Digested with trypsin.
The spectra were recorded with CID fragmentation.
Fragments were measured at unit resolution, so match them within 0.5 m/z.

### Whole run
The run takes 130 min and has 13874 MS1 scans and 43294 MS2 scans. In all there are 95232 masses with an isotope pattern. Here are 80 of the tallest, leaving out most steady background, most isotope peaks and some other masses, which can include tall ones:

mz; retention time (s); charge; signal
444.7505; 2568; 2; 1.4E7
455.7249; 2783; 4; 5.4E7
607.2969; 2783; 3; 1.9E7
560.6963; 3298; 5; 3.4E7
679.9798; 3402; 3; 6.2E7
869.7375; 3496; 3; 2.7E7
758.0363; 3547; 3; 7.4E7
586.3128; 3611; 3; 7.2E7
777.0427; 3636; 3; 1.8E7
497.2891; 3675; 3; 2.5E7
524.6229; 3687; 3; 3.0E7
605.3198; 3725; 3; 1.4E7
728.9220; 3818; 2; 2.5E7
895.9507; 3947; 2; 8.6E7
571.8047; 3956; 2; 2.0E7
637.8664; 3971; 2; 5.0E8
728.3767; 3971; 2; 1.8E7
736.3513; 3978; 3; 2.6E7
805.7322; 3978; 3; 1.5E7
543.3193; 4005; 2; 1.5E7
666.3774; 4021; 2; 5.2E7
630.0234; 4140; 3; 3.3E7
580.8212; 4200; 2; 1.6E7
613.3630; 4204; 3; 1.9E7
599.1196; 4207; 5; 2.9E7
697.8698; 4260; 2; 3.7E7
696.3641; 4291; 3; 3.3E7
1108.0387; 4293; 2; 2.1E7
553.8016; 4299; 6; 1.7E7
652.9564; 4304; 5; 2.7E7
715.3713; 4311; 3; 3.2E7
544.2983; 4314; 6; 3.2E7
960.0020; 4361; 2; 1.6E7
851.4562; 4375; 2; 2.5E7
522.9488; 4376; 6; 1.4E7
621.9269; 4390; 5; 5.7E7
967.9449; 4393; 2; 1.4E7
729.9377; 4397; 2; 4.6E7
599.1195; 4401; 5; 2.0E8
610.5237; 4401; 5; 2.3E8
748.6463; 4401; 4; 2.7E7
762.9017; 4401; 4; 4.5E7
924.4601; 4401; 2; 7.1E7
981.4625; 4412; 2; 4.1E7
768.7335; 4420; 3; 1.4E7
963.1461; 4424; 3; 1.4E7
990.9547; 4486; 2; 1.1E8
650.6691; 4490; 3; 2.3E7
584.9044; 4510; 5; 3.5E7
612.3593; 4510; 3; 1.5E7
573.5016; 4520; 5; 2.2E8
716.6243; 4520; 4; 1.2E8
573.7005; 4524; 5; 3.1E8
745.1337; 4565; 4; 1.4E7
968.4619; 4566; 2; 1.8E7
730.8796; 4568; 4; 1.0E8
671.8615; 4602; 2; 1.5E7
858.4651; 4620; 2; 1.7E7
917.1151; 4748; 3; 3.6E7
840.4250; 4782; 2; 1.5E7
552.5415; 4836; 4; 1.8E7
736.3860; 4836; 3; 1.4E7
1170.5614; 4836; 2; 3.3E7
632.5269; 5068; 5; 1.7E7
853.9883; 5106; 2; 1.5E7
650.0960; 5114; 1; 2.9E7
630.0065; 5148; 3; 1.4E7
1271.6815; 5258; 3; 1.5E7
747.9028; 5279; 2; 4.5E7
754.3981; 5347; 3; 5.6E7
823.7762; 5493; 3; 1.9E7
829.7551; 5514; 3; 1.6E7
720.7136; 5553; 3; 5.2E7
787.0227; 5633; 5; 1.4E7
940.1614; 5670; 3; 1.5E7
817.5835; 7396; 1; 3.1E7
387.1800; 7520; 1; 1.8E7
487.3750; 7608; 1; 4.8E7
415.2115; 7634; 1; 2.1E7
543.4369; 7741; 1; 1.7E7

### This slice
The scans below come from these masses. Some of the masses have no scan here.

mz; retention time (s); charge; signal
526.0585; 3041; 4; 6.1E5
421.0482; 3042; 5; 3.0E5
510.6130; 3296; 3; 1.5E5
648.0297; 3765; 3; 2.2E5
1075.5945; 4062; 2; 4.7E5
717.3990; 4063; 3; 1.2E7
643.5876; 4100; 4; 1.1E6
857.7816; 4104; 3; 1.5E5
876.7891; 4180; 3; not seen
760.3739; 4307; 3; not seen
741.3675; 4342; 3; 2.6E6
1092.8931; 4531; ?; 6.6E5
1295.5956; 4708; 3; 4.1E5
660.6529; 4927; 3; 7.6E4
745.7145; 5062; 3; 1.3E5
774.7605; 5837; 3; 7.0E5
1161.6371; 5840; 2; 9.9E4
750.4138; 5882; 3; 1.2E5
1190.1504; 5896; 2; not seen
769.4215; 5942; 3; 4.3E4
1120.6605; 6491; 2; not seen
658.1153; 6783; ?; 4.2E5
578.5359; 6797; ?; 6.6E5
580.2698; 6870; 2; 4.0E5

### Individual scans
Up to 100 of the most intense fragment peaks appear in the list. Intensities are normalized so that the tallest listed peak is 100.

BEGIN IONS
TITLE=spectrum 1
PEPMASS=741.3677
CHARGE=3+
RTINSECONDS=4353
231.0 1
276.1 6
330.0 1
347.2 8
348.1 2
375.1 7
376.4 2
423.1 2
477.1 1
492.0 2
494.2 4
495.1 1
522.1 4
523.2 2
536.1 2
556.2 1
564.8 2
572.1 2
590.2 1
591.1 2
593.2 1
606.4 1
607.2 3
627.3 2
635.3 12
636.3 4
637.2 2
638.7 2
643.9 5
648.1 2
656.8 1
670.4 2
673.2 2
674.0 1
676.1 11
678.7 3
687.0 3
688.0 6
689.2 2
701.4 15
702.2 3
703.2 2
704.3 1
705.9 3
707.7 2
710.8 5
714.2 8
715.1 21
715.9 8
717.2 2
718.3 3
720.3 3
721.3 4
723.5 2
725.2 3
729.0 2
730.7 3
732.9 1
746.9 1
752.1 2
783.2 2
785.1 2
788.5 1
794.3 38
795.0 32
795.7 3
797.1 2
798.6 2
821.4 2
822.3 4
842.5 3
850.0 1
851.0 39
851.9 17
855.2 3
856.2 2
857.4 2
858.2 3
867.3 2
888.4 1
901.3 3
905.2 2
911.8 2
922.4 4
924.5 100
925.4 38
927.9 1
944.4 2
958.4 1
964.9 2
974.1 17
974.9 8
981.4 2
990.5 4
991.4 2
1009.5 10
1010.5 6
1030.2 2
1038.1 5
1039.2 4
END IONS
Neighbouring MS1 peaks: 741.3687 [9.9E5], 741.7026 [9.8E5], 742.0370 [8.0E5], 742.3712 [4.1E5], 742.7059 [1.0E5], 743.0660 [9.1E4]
Ions assigned:
| m/z | ion |
|---|---|
| 855.2 | y8+ |
| 701.4 | y14++ |
| 794.3 | y15++ +W |
| 851.0 | y16++ +L |
| 924.5 | y17++ +F |
| 974.1 | y18++ +V |
| 1009.5 | y19++ +A |
| 1038.1 | y20++ +G |
| 276.1 | b3+ +FGA |
| 375.1 | b4+ +V |
| 522.1 | b5+ +F |
| 635.3 | b6+ +L |
| 821.4 | b7+ +W |
| 636.3 | b6+ 13C |
| 856.2 | y8+ 13C |
Possible identities:
#1 FGAVFLWDTGSSVGEITGHNK | 99%

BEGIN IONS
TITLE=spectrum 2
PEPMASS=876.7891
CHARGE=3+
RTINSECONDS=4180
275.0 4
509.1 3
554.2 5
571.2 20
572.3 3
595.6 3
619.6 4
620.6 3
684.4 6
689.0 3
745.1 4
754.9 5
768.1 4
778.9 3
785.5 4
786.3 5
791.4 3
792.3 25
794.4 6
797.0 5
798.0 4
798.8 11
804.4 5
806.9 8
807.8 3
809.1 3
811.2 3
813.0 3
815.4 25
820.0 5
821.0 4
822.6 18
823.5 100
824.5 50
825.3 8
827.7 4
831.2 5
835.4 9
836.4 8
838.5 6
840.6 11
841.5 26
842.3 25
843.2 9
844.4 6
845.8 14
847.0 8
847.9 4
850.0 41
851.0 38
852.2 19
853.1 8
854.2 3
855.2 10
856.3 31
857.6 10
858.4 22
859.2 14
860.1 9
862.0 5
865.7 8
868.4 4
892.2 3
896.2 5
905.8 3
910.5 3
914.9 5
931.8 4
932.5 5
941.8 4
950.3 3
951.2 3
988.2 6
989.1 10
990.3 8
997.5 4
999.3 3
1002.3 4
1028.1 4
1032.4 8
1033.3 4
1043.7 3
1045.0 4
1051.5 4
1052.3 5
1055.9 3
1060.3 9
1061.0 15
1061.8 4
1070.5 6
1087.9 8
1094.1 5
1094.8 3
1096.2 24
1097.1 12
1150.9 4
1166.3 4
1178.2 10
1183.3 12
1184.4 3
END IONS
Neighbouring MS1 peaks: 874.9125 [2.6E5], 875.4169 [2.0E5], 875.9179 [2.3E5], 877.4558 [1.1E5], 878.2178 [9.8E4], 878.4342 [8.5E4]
Ions assigned:
| m/z | ion |
|---|---|
| 858.4 | y15++ |
| 1061.0 | y19++ |
| 1096.2 | y20++ +A |
| 275.0 | b2+ +[Carbamidomethyl]-C[Carbamidomethyl]G |
| 509.1 | b4+ +YA |
Possible identities:
#1 [Carbamidomethyl]-C[Carbamidomethyl]GYAGSNFPEHIFPALVGRPIIR | 35%
#2 none of these | 65%

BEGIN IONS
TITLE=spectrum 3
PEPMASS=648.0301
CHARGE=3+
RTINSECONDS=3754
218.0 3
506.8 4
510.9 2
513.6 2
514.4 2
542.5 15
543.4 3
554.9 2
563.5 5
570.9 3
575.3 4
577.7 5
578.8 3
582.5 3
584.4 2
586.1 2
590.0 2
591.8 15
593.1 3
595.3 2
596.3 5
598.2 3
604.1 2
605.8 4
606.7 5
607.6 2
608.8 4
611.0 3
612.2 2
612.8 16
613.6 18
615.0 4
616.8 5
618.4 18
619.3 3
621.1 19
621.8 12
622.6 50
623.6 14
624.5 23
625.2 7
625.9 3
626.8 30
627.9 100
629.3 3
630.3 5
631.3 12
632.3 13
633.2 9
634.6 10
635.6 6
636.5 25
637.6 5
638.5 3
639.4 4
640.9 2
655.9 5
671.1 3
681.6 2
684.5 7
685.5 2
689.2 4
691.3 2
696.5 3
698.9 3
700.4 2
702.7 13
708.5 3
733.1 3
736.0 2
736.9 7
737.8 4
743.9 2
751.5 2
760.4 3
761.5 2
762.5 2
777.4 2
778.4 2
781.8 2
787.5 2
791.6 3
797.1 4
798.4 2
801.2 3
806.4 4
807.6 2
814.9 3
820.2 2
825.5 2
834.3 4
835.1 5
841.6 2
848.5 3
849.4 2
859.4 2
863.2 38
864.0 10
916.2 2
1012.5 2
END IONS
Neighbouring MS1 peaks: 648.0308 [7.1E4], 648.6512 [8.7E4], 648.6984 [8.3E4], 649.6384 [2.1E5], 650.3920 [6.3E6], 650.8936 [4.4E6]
Ions assigned:
| m/z | ion |
|---|---|
| 575.3 | y5+ |
| 632.3 | y6+ +G |
| 760.4 | y7+ +Q |
| 622.6 | y12++ |
| 1012.5 | b9+ |
| 542.5 | b10++ +A |
| 591.8 | b11++ +V |
| 863.2 | b16++ |
| 618.4 | b17+++ +K |
| 613.6 | y12-H2O++ |
| 761.5 | y7+ 13C |
Possible identities:
#1 [Carbamidomethyl]-GSRVEIEAIAVQGPFIKA | 70%
#2 none of these | 30%

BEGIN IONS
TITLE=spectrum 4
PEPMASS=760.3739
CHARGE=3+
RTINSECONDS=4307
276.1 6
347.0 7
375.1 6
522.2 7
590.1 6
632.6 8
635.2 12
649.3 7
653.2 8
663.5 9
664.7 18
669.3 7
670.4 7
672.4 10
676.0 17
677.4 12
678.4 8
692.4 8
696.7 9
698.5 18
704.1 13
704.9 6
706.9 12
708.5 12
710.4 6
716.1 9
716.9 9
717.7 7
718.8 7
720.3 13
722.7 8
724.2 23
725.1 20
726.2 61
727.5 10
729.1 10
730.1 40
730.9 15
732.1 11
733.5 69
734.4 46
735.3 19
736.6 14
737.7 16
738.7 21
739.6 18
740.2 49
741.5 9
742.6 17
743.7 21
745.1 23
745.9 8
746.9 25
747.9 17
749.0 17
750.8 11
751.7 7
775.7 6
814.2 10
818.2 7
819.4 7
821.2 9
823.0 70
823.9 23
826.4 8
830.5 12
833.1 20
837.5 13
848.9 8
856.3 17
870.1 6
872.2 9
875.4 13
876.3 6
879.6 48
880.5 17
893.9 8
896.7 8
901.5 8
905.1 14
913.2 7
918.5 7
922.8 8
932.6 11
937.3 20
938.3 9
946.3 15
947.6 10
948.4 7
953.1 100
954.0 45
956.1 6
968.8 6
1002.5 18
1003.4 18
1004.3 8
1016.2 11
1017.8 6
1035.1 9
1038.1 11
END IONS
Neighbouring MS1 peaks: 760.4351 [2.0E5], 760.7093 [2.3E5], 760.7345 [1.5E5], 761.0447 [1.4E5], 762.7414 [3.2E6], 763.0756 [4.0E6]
Ions assigned: no ion series assigned
Possible identities: none found

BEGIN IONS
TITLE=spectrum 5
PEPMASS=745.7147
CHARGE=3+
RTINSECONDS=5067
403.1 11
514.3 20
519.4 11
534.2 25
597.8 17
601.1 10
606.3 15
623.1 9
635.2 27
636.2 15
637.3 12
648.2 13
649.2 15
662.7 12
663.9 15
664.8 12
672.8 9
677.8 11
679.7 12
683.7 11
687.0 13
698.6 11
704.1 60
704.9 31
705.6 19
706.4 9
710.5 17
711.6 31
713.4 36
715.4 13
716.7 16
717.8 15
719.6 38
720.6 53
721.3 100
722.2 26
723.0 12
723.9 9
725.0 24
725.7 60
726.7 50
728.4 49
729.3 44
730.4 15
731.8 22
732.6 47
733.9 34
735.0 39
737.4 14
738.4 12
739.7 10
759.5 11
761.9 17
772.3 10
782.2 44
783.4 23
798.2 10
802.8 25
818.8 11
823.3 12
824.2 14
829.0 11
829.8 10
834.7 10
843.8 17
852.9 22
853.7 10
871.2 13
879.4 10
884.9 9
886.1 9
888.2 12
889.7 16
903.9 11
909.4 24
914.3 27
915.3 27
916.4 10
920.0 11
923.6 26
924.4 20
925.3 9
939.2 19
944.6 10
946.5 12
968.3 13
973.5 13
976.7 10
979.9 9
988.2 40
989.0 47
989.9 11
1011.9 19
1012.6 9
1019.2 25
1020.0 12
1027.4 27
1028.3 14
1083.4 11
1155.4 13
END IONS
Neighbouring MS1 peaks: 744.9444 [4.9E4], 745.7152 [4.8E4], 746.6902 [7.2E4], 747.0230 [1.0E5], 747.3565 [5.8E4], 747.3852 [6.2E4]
Ions assigned:
| m/z | ion |
|---|---|
| 713.4 | y6+ |
| 888.2 | y14++ |
| 923.6 | y15++ +A |
| 988.2 | y16++ +E |
| 704.1 | b11++ |
| 761.9 | b12++ +D |
Possible identities:
#1 LFEAEE[Carbamidomethyl]QDLFKDIQSLPR | 20%
#2 LFEAEEQDLFK[Carbamidomethyl]DIQSLPR | 5%
#3 LFEAEEQDLFKD[Carbamidomethyl]IQSLPR | 5%
#4 none of these | 70%

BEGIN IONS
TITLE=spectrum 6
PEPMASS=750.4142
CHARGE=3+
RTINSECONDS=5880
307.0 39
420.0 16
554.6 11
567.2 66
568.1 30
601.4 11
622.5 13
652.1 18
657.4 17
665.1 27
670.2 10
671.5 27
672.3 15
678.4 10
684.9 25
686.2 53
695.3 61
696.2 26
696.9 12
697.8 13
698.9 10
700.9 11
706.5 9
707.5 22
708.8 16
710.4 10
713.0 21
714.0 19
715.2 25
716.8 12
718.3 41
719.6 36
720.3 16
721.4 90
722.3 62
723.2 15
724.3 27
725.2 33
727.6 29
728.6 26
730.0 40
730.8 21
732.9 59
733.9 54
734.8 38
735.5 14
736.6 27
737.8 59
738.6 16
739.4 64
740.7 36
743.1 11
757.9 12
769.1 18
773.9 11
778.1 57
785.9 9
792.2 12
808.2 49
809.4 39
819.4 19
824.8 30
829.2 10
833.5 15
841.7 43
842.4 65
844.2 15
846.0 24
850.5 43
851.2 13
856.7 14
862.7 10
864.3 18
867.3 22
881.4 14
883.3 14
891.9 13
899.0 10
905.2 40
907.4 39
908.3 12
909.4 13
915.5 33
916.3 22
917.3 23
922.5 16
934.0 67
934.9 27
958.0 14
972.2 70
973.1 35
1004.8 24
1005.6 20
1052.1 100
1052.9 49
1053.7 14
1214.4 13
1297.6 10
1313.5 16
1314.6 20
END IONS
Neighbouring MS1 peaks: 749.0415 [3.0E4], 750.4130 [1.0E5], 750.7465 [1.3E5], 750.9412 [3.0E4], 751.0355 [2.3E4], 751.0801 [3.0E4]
Ions assigned:
| m/z | ion |
|---|---|
| 307.0 | y2+ +C[Carbamidomethyl]K |
| 420.0 | y3+ +I |
| 567.2 | y4+ +F |
| 695.3 | y5+ +Q |
| 808.2 | y6+ +L |
| 907.4 | y7+ +V |
| 622.5 | b11++ |
| 721.4 | b13++ +VV |
| 778.1 | b14++ +L |
| 842.4 | b15++ +Q |
| 915.5 | b16++ +F |
| 972.2 | b17++ +I |
| 1052.1 | b18++ +C[Carbamidomethyl] |
| 696.2 | y5+ 13C |
| 908.3 | y7+ 13C |
Possible identities:
#1 IKPLGFTEEVEVVLQFIC[Carbamidomethyl]K | 99%

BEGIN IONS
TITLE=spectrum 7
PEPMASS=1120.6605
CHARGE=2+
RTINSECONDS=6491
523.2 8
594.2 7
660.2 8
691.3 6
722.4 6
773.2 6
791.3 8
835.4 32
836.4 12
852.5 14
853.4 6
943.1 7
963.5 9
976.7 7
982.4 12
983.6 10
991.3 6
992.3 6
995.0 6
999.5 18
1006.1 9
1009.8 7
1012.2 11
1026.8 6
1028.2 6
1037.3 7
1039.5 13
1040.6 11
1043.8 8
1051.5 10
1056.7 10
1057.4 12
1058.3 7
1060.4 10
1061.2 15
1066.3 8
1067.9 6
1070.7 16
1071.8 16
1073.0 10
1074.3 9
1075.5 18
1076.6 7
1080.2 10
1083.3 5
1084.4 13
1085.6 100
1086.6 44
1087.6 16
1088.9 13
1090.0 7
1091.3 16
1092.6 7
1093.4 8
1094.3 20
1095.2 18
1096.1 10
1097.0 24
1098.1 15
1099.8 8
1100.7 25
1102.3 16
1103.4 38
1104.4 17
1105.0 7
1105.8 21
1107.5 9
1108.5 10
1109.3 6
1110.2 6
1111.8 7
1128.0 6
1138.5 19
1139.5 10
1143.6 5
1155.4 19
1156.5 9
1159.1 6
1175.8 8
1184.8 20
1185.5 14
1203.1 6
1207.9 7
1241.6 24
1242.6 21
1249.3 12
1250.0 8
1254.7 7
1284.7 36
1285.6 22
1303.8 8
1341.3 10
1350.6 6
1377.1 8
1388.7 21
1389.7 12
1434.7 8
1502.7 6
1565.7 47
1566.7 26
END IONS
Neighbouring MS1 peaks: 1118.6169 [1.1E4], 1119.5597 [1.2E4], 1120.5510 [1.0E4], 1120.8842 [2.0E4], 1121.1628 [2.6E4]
Ions assigned:
| m/z | ion |
|---|---|
| 691.3 | y6+ |
| 1085.6 | y10+ |
| 1184.8 | y11+ +V |
| 1241.6 | y12+ +G |
| 1388.7 | y13+ +F |
| 1028.2 | y19++ |
| 852.5 | b7+ |
| 999.5 | b8+ +F |
| 1155.4 | b10+ +GV |
| 523.2 | b4-NH3+ |
| 594.2 | b5-NH3+ |
| 722.4 | b6-NH3+ |
| 835.4 | b7-NH3+ |
| 982.4 | b8-NH3+ |
| 1039.5 | b9-NH3+ |
| 1138.5 | b10-NH3+ |
| 836.4 | b7-NH3+ 13C |
| 853.4 | b7+ 13C |
| 1086.6 | y10+ 13C |
| 1139.5 | b10-NH3+ 13C |
| 1156.5 | b10+ 13C |
| 1242.6 | y12+ 13C |
| 1389.7 | y13+ 13C |
Possible identities:
#1 [Carbamidomethyl]-QIQIAQLFGVPVVVALNVFK | 35%
#2 none of these | 65%

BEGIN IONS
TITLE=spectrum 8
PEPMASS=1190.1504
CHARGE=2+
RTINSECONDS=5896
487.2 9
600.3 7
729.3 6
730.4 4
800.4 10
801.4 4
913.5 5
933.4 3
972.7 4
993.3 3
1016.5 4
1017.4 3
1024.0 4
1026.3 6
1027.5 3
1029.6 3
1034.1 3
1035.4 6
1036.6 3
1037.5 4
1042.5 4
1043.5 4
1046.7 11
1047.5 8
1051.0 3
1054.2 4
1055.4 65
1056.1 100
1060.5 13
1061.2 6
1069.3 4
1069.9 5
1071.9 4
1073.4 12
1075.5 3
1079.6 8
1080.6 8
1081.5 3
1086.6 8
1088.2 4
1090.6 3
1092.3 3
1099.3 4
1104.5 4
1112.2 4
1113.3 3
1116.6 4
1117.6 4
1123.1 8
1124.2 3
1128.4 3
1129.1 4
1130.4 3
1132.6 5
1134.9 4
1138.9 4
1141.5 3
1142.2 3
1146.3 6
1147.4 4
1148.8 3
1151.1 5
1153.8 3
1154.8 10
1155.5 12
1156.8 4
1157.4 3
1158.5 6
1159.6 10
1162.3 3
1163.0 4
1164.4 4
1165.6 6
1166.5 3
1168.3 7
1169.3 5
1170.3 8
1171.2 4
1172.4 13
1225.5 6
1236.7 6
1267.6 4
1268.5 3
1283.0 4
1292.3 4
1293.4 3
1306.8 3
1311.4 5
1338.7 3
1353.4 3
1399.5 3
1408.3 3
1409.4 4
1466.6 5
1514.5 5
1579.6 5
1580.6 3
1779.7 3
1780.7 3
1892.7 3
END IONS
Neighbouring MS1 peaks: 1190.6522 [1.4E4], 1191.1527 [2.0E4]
Ions assigned:
| m/z | ion |
|---|---|
| 487.2 | y5+ |
| 600.3 | y6+ +L |
| 729.3 | y7+ +E |
| 800.4 | y8+ +A |
| 913.5 | y9+ +L |
| 1154.8 | y11+ +QL |
| 1338.7 | y13+ +LA |
| 1055.4 | y22++ |
| 1225.5 | b13+ |
| 1353.4 | b14+ +Q |
| 1466.6 | b15+ +L |
| 1579.6 | b16+ +L |
| 1779.7 | b18+ +AE |
| 1046.7 | y22-H2O++ |
| 801.4 | y8+ 13C |
| 1580.6 | b16+ 13C |
| 1780.7 | b18+ 13C |
Possible identities:
#1 [Carbamidomethyl]-VIPGAAEGSSDLAQLLAELGGVVR | 40%
#2 none of these | 60%

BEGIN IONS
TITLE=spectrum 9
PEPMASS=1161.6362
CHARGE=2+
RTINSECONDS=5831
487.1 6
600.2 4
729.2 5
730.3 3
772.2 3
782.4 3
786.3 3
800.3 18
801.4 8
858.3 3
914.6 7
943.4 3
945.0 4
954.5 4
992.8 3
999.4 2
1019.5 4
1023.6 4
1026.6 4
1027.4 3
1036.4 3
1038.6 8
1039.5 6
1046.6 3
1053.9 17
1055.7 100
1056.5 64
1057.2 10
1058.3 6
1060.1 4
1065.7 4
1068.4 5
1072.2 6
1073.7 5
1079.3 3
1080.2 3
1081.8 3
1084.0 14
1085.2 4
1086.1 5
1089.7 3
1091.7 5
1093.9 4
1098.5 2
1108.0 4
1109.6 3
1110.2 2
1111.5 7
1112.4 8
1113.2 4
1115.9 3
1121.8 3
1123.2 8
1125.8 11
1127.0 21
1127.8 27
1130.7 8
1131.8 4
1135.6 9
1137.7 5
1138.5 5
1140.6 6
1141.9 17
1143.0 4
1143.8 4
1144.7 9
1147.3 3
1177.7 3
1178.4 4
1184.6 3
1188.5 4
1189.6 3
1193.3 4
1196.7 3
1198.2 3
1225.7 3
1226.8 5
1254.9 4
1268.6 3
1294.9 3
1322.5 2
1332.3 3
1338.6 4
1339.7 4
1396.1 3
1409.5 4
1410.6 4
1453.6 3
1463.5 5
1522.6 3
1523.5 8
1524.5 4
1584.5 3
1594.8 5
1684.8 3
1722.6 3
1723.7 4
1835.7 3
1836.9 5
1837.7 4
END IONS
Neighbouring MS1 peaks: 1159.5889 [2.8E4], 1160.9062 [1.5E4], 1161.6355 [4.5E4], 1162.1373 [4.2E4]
Ions assigned:
| m/z | ion |
|---|---|
| 800.3 | y8+ |
| 1026.6 | y10+ +LL |
| 1225.7 | y12+ +AQ |
| 1684.8 | y17+ |
| 1055.7 | y22++ |
| 1112.4 | y23++ +I |
| 1137.7 | y11-NH3+ |
| 801.4 | y8+ 13C |
| 1027.4 | y10+ 13C |
Possible identities:
#1 VIPGAAEGSSDLAQLLAELGGVVR | 99%

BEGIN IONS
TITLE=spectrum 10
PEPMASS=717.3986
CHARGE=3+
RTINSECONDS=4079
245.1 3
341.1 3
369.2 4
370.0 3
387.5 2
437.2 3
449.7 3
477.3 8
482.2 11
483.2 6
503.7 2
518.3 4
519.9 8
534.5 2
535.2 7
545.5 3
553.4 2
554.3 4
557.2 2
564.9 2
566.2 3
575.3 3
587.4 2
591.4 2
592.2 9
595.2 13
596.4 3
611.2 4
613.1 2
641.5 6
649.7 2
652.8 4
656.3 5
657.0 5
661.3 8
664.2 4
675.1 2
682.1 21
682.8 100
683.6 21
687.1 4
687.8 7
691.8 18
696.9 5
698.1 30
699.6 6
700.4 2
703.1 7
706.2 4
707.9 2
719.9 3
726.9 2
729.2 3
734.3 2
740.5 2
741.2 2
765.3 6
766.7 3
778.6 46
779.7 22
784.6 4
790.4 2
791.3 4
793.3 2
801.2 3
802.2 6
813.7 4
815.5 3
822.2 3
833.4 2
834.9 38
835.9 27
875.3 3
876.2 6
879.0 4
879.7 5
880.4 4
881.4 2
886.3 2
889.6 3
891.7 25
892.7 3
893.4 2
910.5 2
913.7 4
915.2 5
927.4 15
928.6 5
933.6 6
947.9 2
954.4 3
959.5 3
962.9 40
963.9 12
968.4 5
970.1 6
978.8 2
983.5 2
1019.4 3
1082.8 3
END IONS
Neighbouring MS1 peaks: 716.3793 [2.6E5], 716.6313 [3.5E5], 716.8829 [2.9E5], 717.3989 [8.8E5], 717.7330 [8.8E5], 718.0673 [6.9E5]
Ions assigned:
| m/z | ion |
|---|---|
| 740.5 | y7+ |
| 592.2 | y12++ |
| 778.6 | y15++ +EDE |
| 834.9 | y16++ +L |
| 891.7 | y17++ +L |
| 927.4 | y18++ +A |
| 962.9 | y19++ +A |
| 369.2 | b4+ |
| 482.2 | b5+ +L |
| 595.2 | b6+ +L |
| 596.4 | b6+ 13C |
Possible identities:
#1 LLAALLEDEGGN[Deamidated]GRPLLQAAK | 85%
#2 LLAALLEDEGGNGRPLLQ[Deamidated]AAK | 5%

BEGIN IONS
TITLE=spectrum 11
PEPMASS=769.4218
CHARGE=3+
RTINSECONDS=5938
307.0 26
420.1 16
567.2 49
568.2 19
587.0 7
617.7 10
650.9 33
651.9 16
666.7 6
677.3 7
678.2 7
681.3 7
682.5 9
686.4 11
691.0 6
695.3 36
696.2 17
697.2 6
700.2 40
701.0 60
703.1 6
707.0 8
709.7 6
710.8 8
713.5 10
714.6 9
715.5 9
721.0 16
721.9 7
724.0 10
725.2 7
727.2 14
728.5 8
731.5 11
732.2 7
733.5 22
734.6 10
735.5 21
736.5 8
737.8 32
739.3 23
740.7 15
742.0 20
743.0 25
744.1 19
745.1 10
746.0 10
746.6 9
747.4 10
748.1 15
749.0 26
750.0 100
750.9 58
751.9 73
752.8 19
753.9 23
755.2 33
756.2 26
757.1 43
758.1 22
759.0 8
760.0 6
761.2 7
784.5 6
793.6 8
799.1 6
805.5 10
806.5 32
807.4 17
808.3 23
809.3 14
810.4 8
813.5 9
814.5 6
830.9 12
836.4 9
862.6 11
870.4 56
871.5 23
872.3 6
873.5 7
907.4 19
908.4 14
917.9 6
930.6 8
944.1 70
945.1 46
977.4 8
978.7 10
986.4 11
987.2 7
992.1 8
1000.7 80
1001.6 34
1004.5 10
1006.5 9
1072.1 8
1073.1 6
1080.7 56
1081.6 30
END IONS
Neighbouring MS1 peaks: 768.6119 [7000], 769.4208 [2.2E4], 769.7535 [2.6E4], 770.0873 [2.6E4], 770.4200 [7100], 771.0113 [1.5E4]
Ions assigned: no ion series assigned
Possible identities: unidentified

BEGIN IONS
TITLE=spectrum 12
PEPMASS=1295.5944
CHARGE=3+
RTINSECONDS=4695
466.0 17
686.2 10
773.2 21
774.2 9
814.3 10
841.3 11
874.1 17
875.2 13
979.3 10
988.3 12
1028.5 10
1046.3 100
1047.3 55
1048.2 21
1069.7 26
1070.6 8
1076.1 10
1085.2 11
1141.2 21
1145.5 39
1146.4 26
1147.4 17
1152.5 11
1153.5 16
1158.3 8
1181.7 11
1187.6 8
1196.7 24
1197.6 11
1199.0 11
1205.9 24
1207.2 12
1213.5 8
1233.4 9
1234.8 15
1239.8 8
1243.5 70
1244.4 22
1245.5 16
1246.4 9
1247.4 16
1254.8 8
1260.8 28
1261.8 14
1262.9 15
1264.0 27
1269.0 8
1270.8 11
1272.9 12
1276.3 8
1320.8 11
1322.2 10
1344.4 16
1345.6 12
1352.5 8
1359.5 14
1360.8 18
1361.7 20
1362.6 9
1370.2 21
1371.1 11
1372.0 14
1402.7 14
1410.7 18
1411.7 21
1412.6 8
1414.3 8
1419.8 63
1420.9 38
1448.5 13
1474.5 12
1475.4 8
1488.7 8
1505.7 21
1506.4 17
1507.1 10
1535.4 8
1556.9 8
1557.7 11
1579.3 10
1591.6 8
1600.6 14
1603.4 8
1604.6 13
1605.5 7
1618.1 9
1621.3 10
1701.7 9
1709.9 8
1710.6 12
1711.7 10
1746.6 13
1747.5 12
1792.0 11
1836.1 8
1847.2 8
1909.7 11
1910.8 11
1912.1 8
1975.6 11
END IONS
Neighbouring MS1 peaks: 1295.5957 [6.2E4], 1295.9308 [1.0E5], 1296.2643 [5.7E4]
Ions assigned:
| m/z | ion |
|---|---|
| 466.0 | y3+ +YQR |
| 686.2 | y5+ +GY |
| 773.2 | y6+ +S |
| 1046.3 | y9+ +GDT |
| 1145.5 | y10+ +V |
| 1474.5 | y13+ +DDV |
| 1603.4 | y14+ +E |
| 988.3 | y18++ |
| 1069.7 | y19++ +Y |
| 1344.4 | y23++ |
| 841.3 | b8+ |
| 1488.7 | b13+ |
| 1746.6 | b15+ +EE |
| 1909.7 | b16+ +Y |
| 1141.2 | b20++ |
| 1205.9 | b21++ +E |
| 1320.8 | b23++ +DD |
| 1370.2 | b24++ +V |
| 1419.8 | b25++ +V |
| 1505.7 | b27++ +GD |
| 1709.9 | b31++ |
| 1600.6 | b14-NH3+ |
| 1410.7 | b25-H2O++ |
| 874.1 | y7+ or b15++ |
| 1196.7 | b11+ or b21-H2O++ |
| 1262.9 | y22++ or b22++ |
| 1359.5 | y12+ or b12+ |
| 774.2 | y6+ 13C |
| 1047.3 | y9+ 13C |
| 1146.4 | y10+ 13C |
| 1475.4 | y13+ 13C |
| 1747.5 | b15+ 13C |
| 1910.8 | b16+ 13C |
Possible identities:
#1 TPEELSAIKQVYEEEYGSNLEDDVVGDTSGYYQR selected as M+1 | 85%
#2 none of these | 15%

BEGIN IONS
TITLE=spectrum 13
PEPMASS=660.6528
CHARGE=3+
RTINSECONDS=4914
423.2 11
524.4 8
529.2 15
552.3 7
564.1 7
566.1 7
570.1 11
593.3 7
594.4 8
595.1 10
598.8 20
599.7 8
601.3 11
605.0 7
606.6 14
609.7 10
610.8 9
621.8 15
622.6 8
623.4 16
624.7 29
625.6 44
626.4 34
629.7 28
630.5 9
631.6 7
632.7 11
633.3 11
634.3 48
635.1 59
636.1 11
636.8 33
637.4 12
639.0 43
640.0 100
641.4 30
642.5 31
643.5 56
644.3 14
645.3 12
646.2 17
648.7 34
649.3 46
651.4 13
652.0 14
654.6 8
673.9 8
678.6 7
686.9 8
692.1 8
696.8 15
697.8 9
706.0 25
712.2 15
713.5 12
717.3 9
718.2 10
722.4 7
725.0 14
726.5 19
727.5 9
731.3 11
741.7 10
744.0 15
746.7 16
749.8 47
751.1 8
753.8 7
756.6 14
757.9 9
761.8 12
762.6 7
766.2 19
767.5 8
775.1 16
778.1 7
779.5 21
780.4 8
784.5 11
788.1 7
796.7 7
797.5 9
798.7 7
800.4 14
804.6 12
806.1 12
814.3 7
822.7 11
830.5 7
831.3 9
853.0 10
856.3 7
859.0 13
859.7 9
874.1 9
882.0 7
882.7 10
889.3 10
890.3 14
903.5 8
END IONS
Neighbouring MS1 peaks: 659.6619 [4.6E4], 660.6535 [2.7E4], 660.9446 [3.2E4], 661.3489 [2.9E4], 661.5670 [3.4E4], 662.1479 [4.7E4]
Ions assigned:
| m/z | ion |
|---|---|
| 423.2 | y3+ +FTR |
| 641.4 | y5+ +AF |
| 524.4 | y9++ |
| 726.5 | y12++ +PFC[Carbamidomethyl] |
| 529.2 | b4+ |
| 635.1 | b10++ |
| 706.0 | b12++ +AA |
| 779.5 | b13++ +F |
| 853.0 | b14++ +F |
| 903.5 | b15++ +T |
Possible identities:
#1 [Carbamidomethyl]-DRTVPFC[Carbamidomethyl]STFAAFFTR | 65%
#2 D[Carbamidomethyl]RTVPFC[Carbamidomethyl]STFAAFFTR | 5%
#3 none of these | 30%

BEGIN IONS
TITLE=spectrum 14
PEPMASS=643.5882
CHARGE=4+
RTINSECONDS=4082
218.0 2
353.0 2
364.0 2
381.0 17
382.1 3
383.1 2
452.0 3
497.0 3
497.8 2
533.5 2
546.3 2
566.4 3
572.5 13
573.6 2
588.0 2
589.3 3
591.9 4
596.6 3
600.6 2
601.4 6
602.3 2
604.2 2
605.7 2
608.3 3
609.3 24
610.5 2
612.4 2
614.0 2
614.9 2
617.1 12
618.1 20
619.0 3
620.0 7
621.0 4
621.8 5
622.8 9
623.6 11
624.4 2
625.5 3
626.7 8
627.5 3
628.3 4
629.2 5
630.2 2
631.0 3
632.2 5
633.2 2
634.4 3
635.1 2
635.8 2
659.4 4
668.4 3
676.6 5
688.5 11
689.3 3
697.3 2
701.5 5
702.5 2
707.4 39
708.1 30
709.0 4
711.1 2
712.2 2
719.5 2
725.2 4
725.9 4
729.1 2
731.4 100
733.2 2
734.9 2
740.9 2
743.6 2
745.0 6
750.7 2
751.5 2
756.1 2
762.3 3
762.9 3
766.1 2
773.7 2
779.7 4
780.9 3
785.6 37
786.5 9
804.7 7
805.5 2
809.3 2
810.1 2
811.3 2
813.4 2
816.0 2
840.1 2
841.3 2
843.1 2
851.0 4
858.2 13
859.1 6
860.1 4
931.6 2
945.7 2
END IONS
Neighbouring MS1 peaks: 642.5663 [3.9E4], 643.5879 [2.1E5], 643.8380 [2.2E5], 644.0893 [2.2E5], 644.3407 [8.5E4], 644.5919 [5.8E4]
Ions assigned:
| m/z | ion |
|---|---|
| 858.2 | y15++ |
| 572.5 | y15+++ |
| 688.5 | y18+++ +SNF |
| 707.4 | y19+++ +G |
| 731.4 | y20+++ +A |
| 785.6 | y21+++ +Y |
| 218.0 | b2+ +C[Carbamidomethyl]G |
| 381.0 | b3+ +Y |
| 382.1 | b3+ 13C |
Possible identities:
#1 C[Carbamidomethyl]GYAGSNFPEHIFPALVGRPIIR | 99%

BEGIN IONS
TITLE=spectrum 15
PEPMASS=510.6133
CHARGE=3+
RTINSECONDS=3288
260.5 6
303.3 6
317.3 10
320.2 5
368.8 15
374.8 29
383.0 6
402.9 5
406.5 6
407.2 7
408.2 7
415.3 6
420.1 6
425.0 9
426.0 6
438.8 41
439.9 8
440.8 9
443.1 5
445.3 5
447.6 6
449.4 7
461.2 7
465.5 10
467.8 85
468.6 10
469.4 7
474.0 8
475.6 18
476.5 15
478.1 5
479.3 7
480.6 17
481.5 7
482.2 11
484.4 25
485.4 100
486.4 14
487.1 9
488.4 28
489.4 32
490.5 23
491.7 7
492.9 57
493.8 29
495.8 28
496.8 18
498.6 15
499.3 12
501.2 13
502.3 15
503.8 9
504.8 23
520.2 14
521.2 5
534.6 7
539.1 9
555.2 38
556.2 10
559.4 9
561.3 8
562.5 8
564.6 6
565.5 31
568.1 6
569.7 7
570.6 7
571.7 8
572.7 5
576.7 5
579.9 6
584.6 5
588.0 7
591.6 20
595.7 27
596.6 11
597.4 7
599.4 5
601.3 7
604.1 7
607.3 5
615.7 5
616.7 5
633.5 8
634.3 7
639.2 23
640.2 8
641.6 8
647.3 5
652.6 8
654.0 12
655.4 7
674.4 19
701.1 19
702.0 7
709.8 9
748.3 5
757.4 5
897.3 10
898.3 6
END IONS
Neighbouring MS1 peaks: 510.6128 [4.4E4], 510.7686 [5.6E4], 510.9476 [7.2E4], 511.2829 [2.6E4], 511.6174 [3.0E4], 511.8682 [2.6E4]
Ions assigned:
| m/z | ion |
|---|---|
| 408.2 | y3+ +C[Carbamidomethyl]TK |
| 555.2 | y4+ +F |
| 897.3 | y7+ +DQV |
| 407.2 | b3+ +RLH |
| 520.2 | b4+ +L |
| 633.5 | b5+ +L |
| 317.3 | b5++ |
| 748.3 | b6+ +D |
| 374.8 | b6++ |
| 438.8 | b7++ +Q |
| 488.4 | b8++ +V |
| 502.3 | b4-H2O+ |
| 504.8 | p-H2O+++ |
| 521.2 | b4+ 13C |
| 556.2 | y4+ 13C |
| 898.3 | y7+ 13C |
Possible identities:
#1 RLHLLDQVFC[Carbamidomethyl]TK | 99%

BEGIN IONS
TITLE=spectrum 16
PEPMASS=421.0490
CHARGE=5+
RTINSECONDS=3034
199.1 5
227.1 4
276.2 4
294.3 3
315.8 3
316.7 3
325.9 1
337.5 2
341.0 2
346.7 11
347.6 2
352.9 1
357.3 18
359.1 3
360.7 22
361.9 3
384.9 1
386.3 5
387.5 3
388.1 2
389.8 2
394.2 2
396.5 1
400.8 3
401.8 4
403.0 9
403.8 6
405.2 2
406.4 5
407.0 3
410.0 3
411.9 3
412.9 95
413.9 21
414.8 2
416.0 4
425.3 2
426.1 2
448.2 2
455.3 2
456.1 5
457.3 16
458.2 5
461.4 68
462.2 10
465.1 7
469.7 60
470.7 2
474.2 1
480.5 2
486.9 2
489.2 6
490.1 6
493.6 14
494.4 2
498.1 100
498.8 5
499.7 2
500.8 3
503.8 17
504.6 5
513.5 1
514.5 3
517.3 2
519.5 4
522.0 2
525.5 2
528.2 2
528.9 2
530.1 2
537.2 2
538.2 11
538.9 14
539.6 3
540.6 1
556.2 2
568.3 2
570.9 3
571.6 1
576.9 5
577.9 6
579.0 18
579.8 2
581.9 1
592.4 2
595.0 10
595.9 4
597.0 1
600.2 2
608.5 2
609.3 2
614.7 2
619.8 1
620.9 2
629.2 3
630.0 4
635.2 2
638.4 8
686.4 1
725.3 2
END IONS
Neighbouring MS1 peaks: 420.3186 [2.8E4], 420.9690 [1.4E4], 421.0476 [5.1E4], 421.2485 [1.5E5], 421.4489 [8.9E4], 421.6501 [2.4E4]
Ions assigned:
| m/z | ion |
|---|---|
| 276.2 | y2+ +EK |
| 357.3 | y6++ |
| 457.3 | y8++ +SL |
| 461.4 | y12+++ |
| 227.1 | b2+ +LL |
| 360.7 | b6++ |
| 538.2 | b9++ +PEE |
| 595.0 | b10++ +L |
| 638.4 | b11++ +S |
Possible identities:
#1 LLSIRHPEELSLLRAPEK | 98%

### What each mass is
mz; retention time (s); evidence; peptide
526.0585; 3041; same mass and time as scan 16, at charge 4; LLSIRHPEELSLLRAPEK
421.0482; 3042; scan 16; LLSIRHPEELSLLRAPEK
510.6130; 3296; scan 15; RLHLLDQVFC[Carbamidomethyl]TK
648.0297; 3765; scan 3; [Carbamidomethyl]-GSRVEIEAIAVQGPFIKA (uncertain)
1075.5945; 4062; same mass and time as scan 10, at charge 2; LLAALLEDEGGN[Deamidated]GRPLLQAAK (site uncertain)
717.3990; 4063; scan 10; LLAALLEDEGGN[Deamidated]GRPLLQAAK (site uncertain)
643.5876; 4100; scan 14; C[Carbamidomethyl]GYAGSNFPEHIFPALVGRPIIR
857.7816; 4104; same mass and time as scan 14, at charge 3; C[Carbamidomethyl]GYAGSNFPEHIFPALVGRPIIR
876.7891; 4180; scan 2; [Carbamidomethyl]-C[Carbamidomethyl]GYAGSNFPEHIFPALVGRPIIR (only a guess)
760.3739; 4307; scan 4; unknown
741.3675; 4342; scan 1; FGAVFLWDTGSSVGEITGHNK
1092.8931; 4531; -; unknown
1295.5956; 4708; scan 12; TPEELSAIKQVYEEEYGSNLEDDVVGDTSGYYQR selected as M+1
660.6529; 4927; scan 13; [Carbamidomethyl]-DRTVPFC[Carbamidomethyl]STFAAFFTR (uncertain)
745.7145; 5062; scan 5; LFEAEE[Carbamidomethyl]QDLFKDIQSLPR (only a guess)
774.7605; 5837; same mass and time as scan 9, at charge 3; VIPGAAEGSSDLAQLLAELGGVVR
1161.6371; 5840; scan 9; VIPGAAEGSSDLAQLLAELGGVVR
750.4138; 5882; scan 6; IKPLGFTEEVEVVLQFIC[Carbamidomethyl]K
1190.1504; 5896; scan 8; [Carbamidomethyl]-VIPGAAEGSSDLAQLLAELGGVVR (only a guess)
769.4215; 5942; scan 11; unknown
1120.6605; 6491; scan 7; [Carbamidomethyl]-QIQIAQLFGVPVVVALNVFK (only a guess)
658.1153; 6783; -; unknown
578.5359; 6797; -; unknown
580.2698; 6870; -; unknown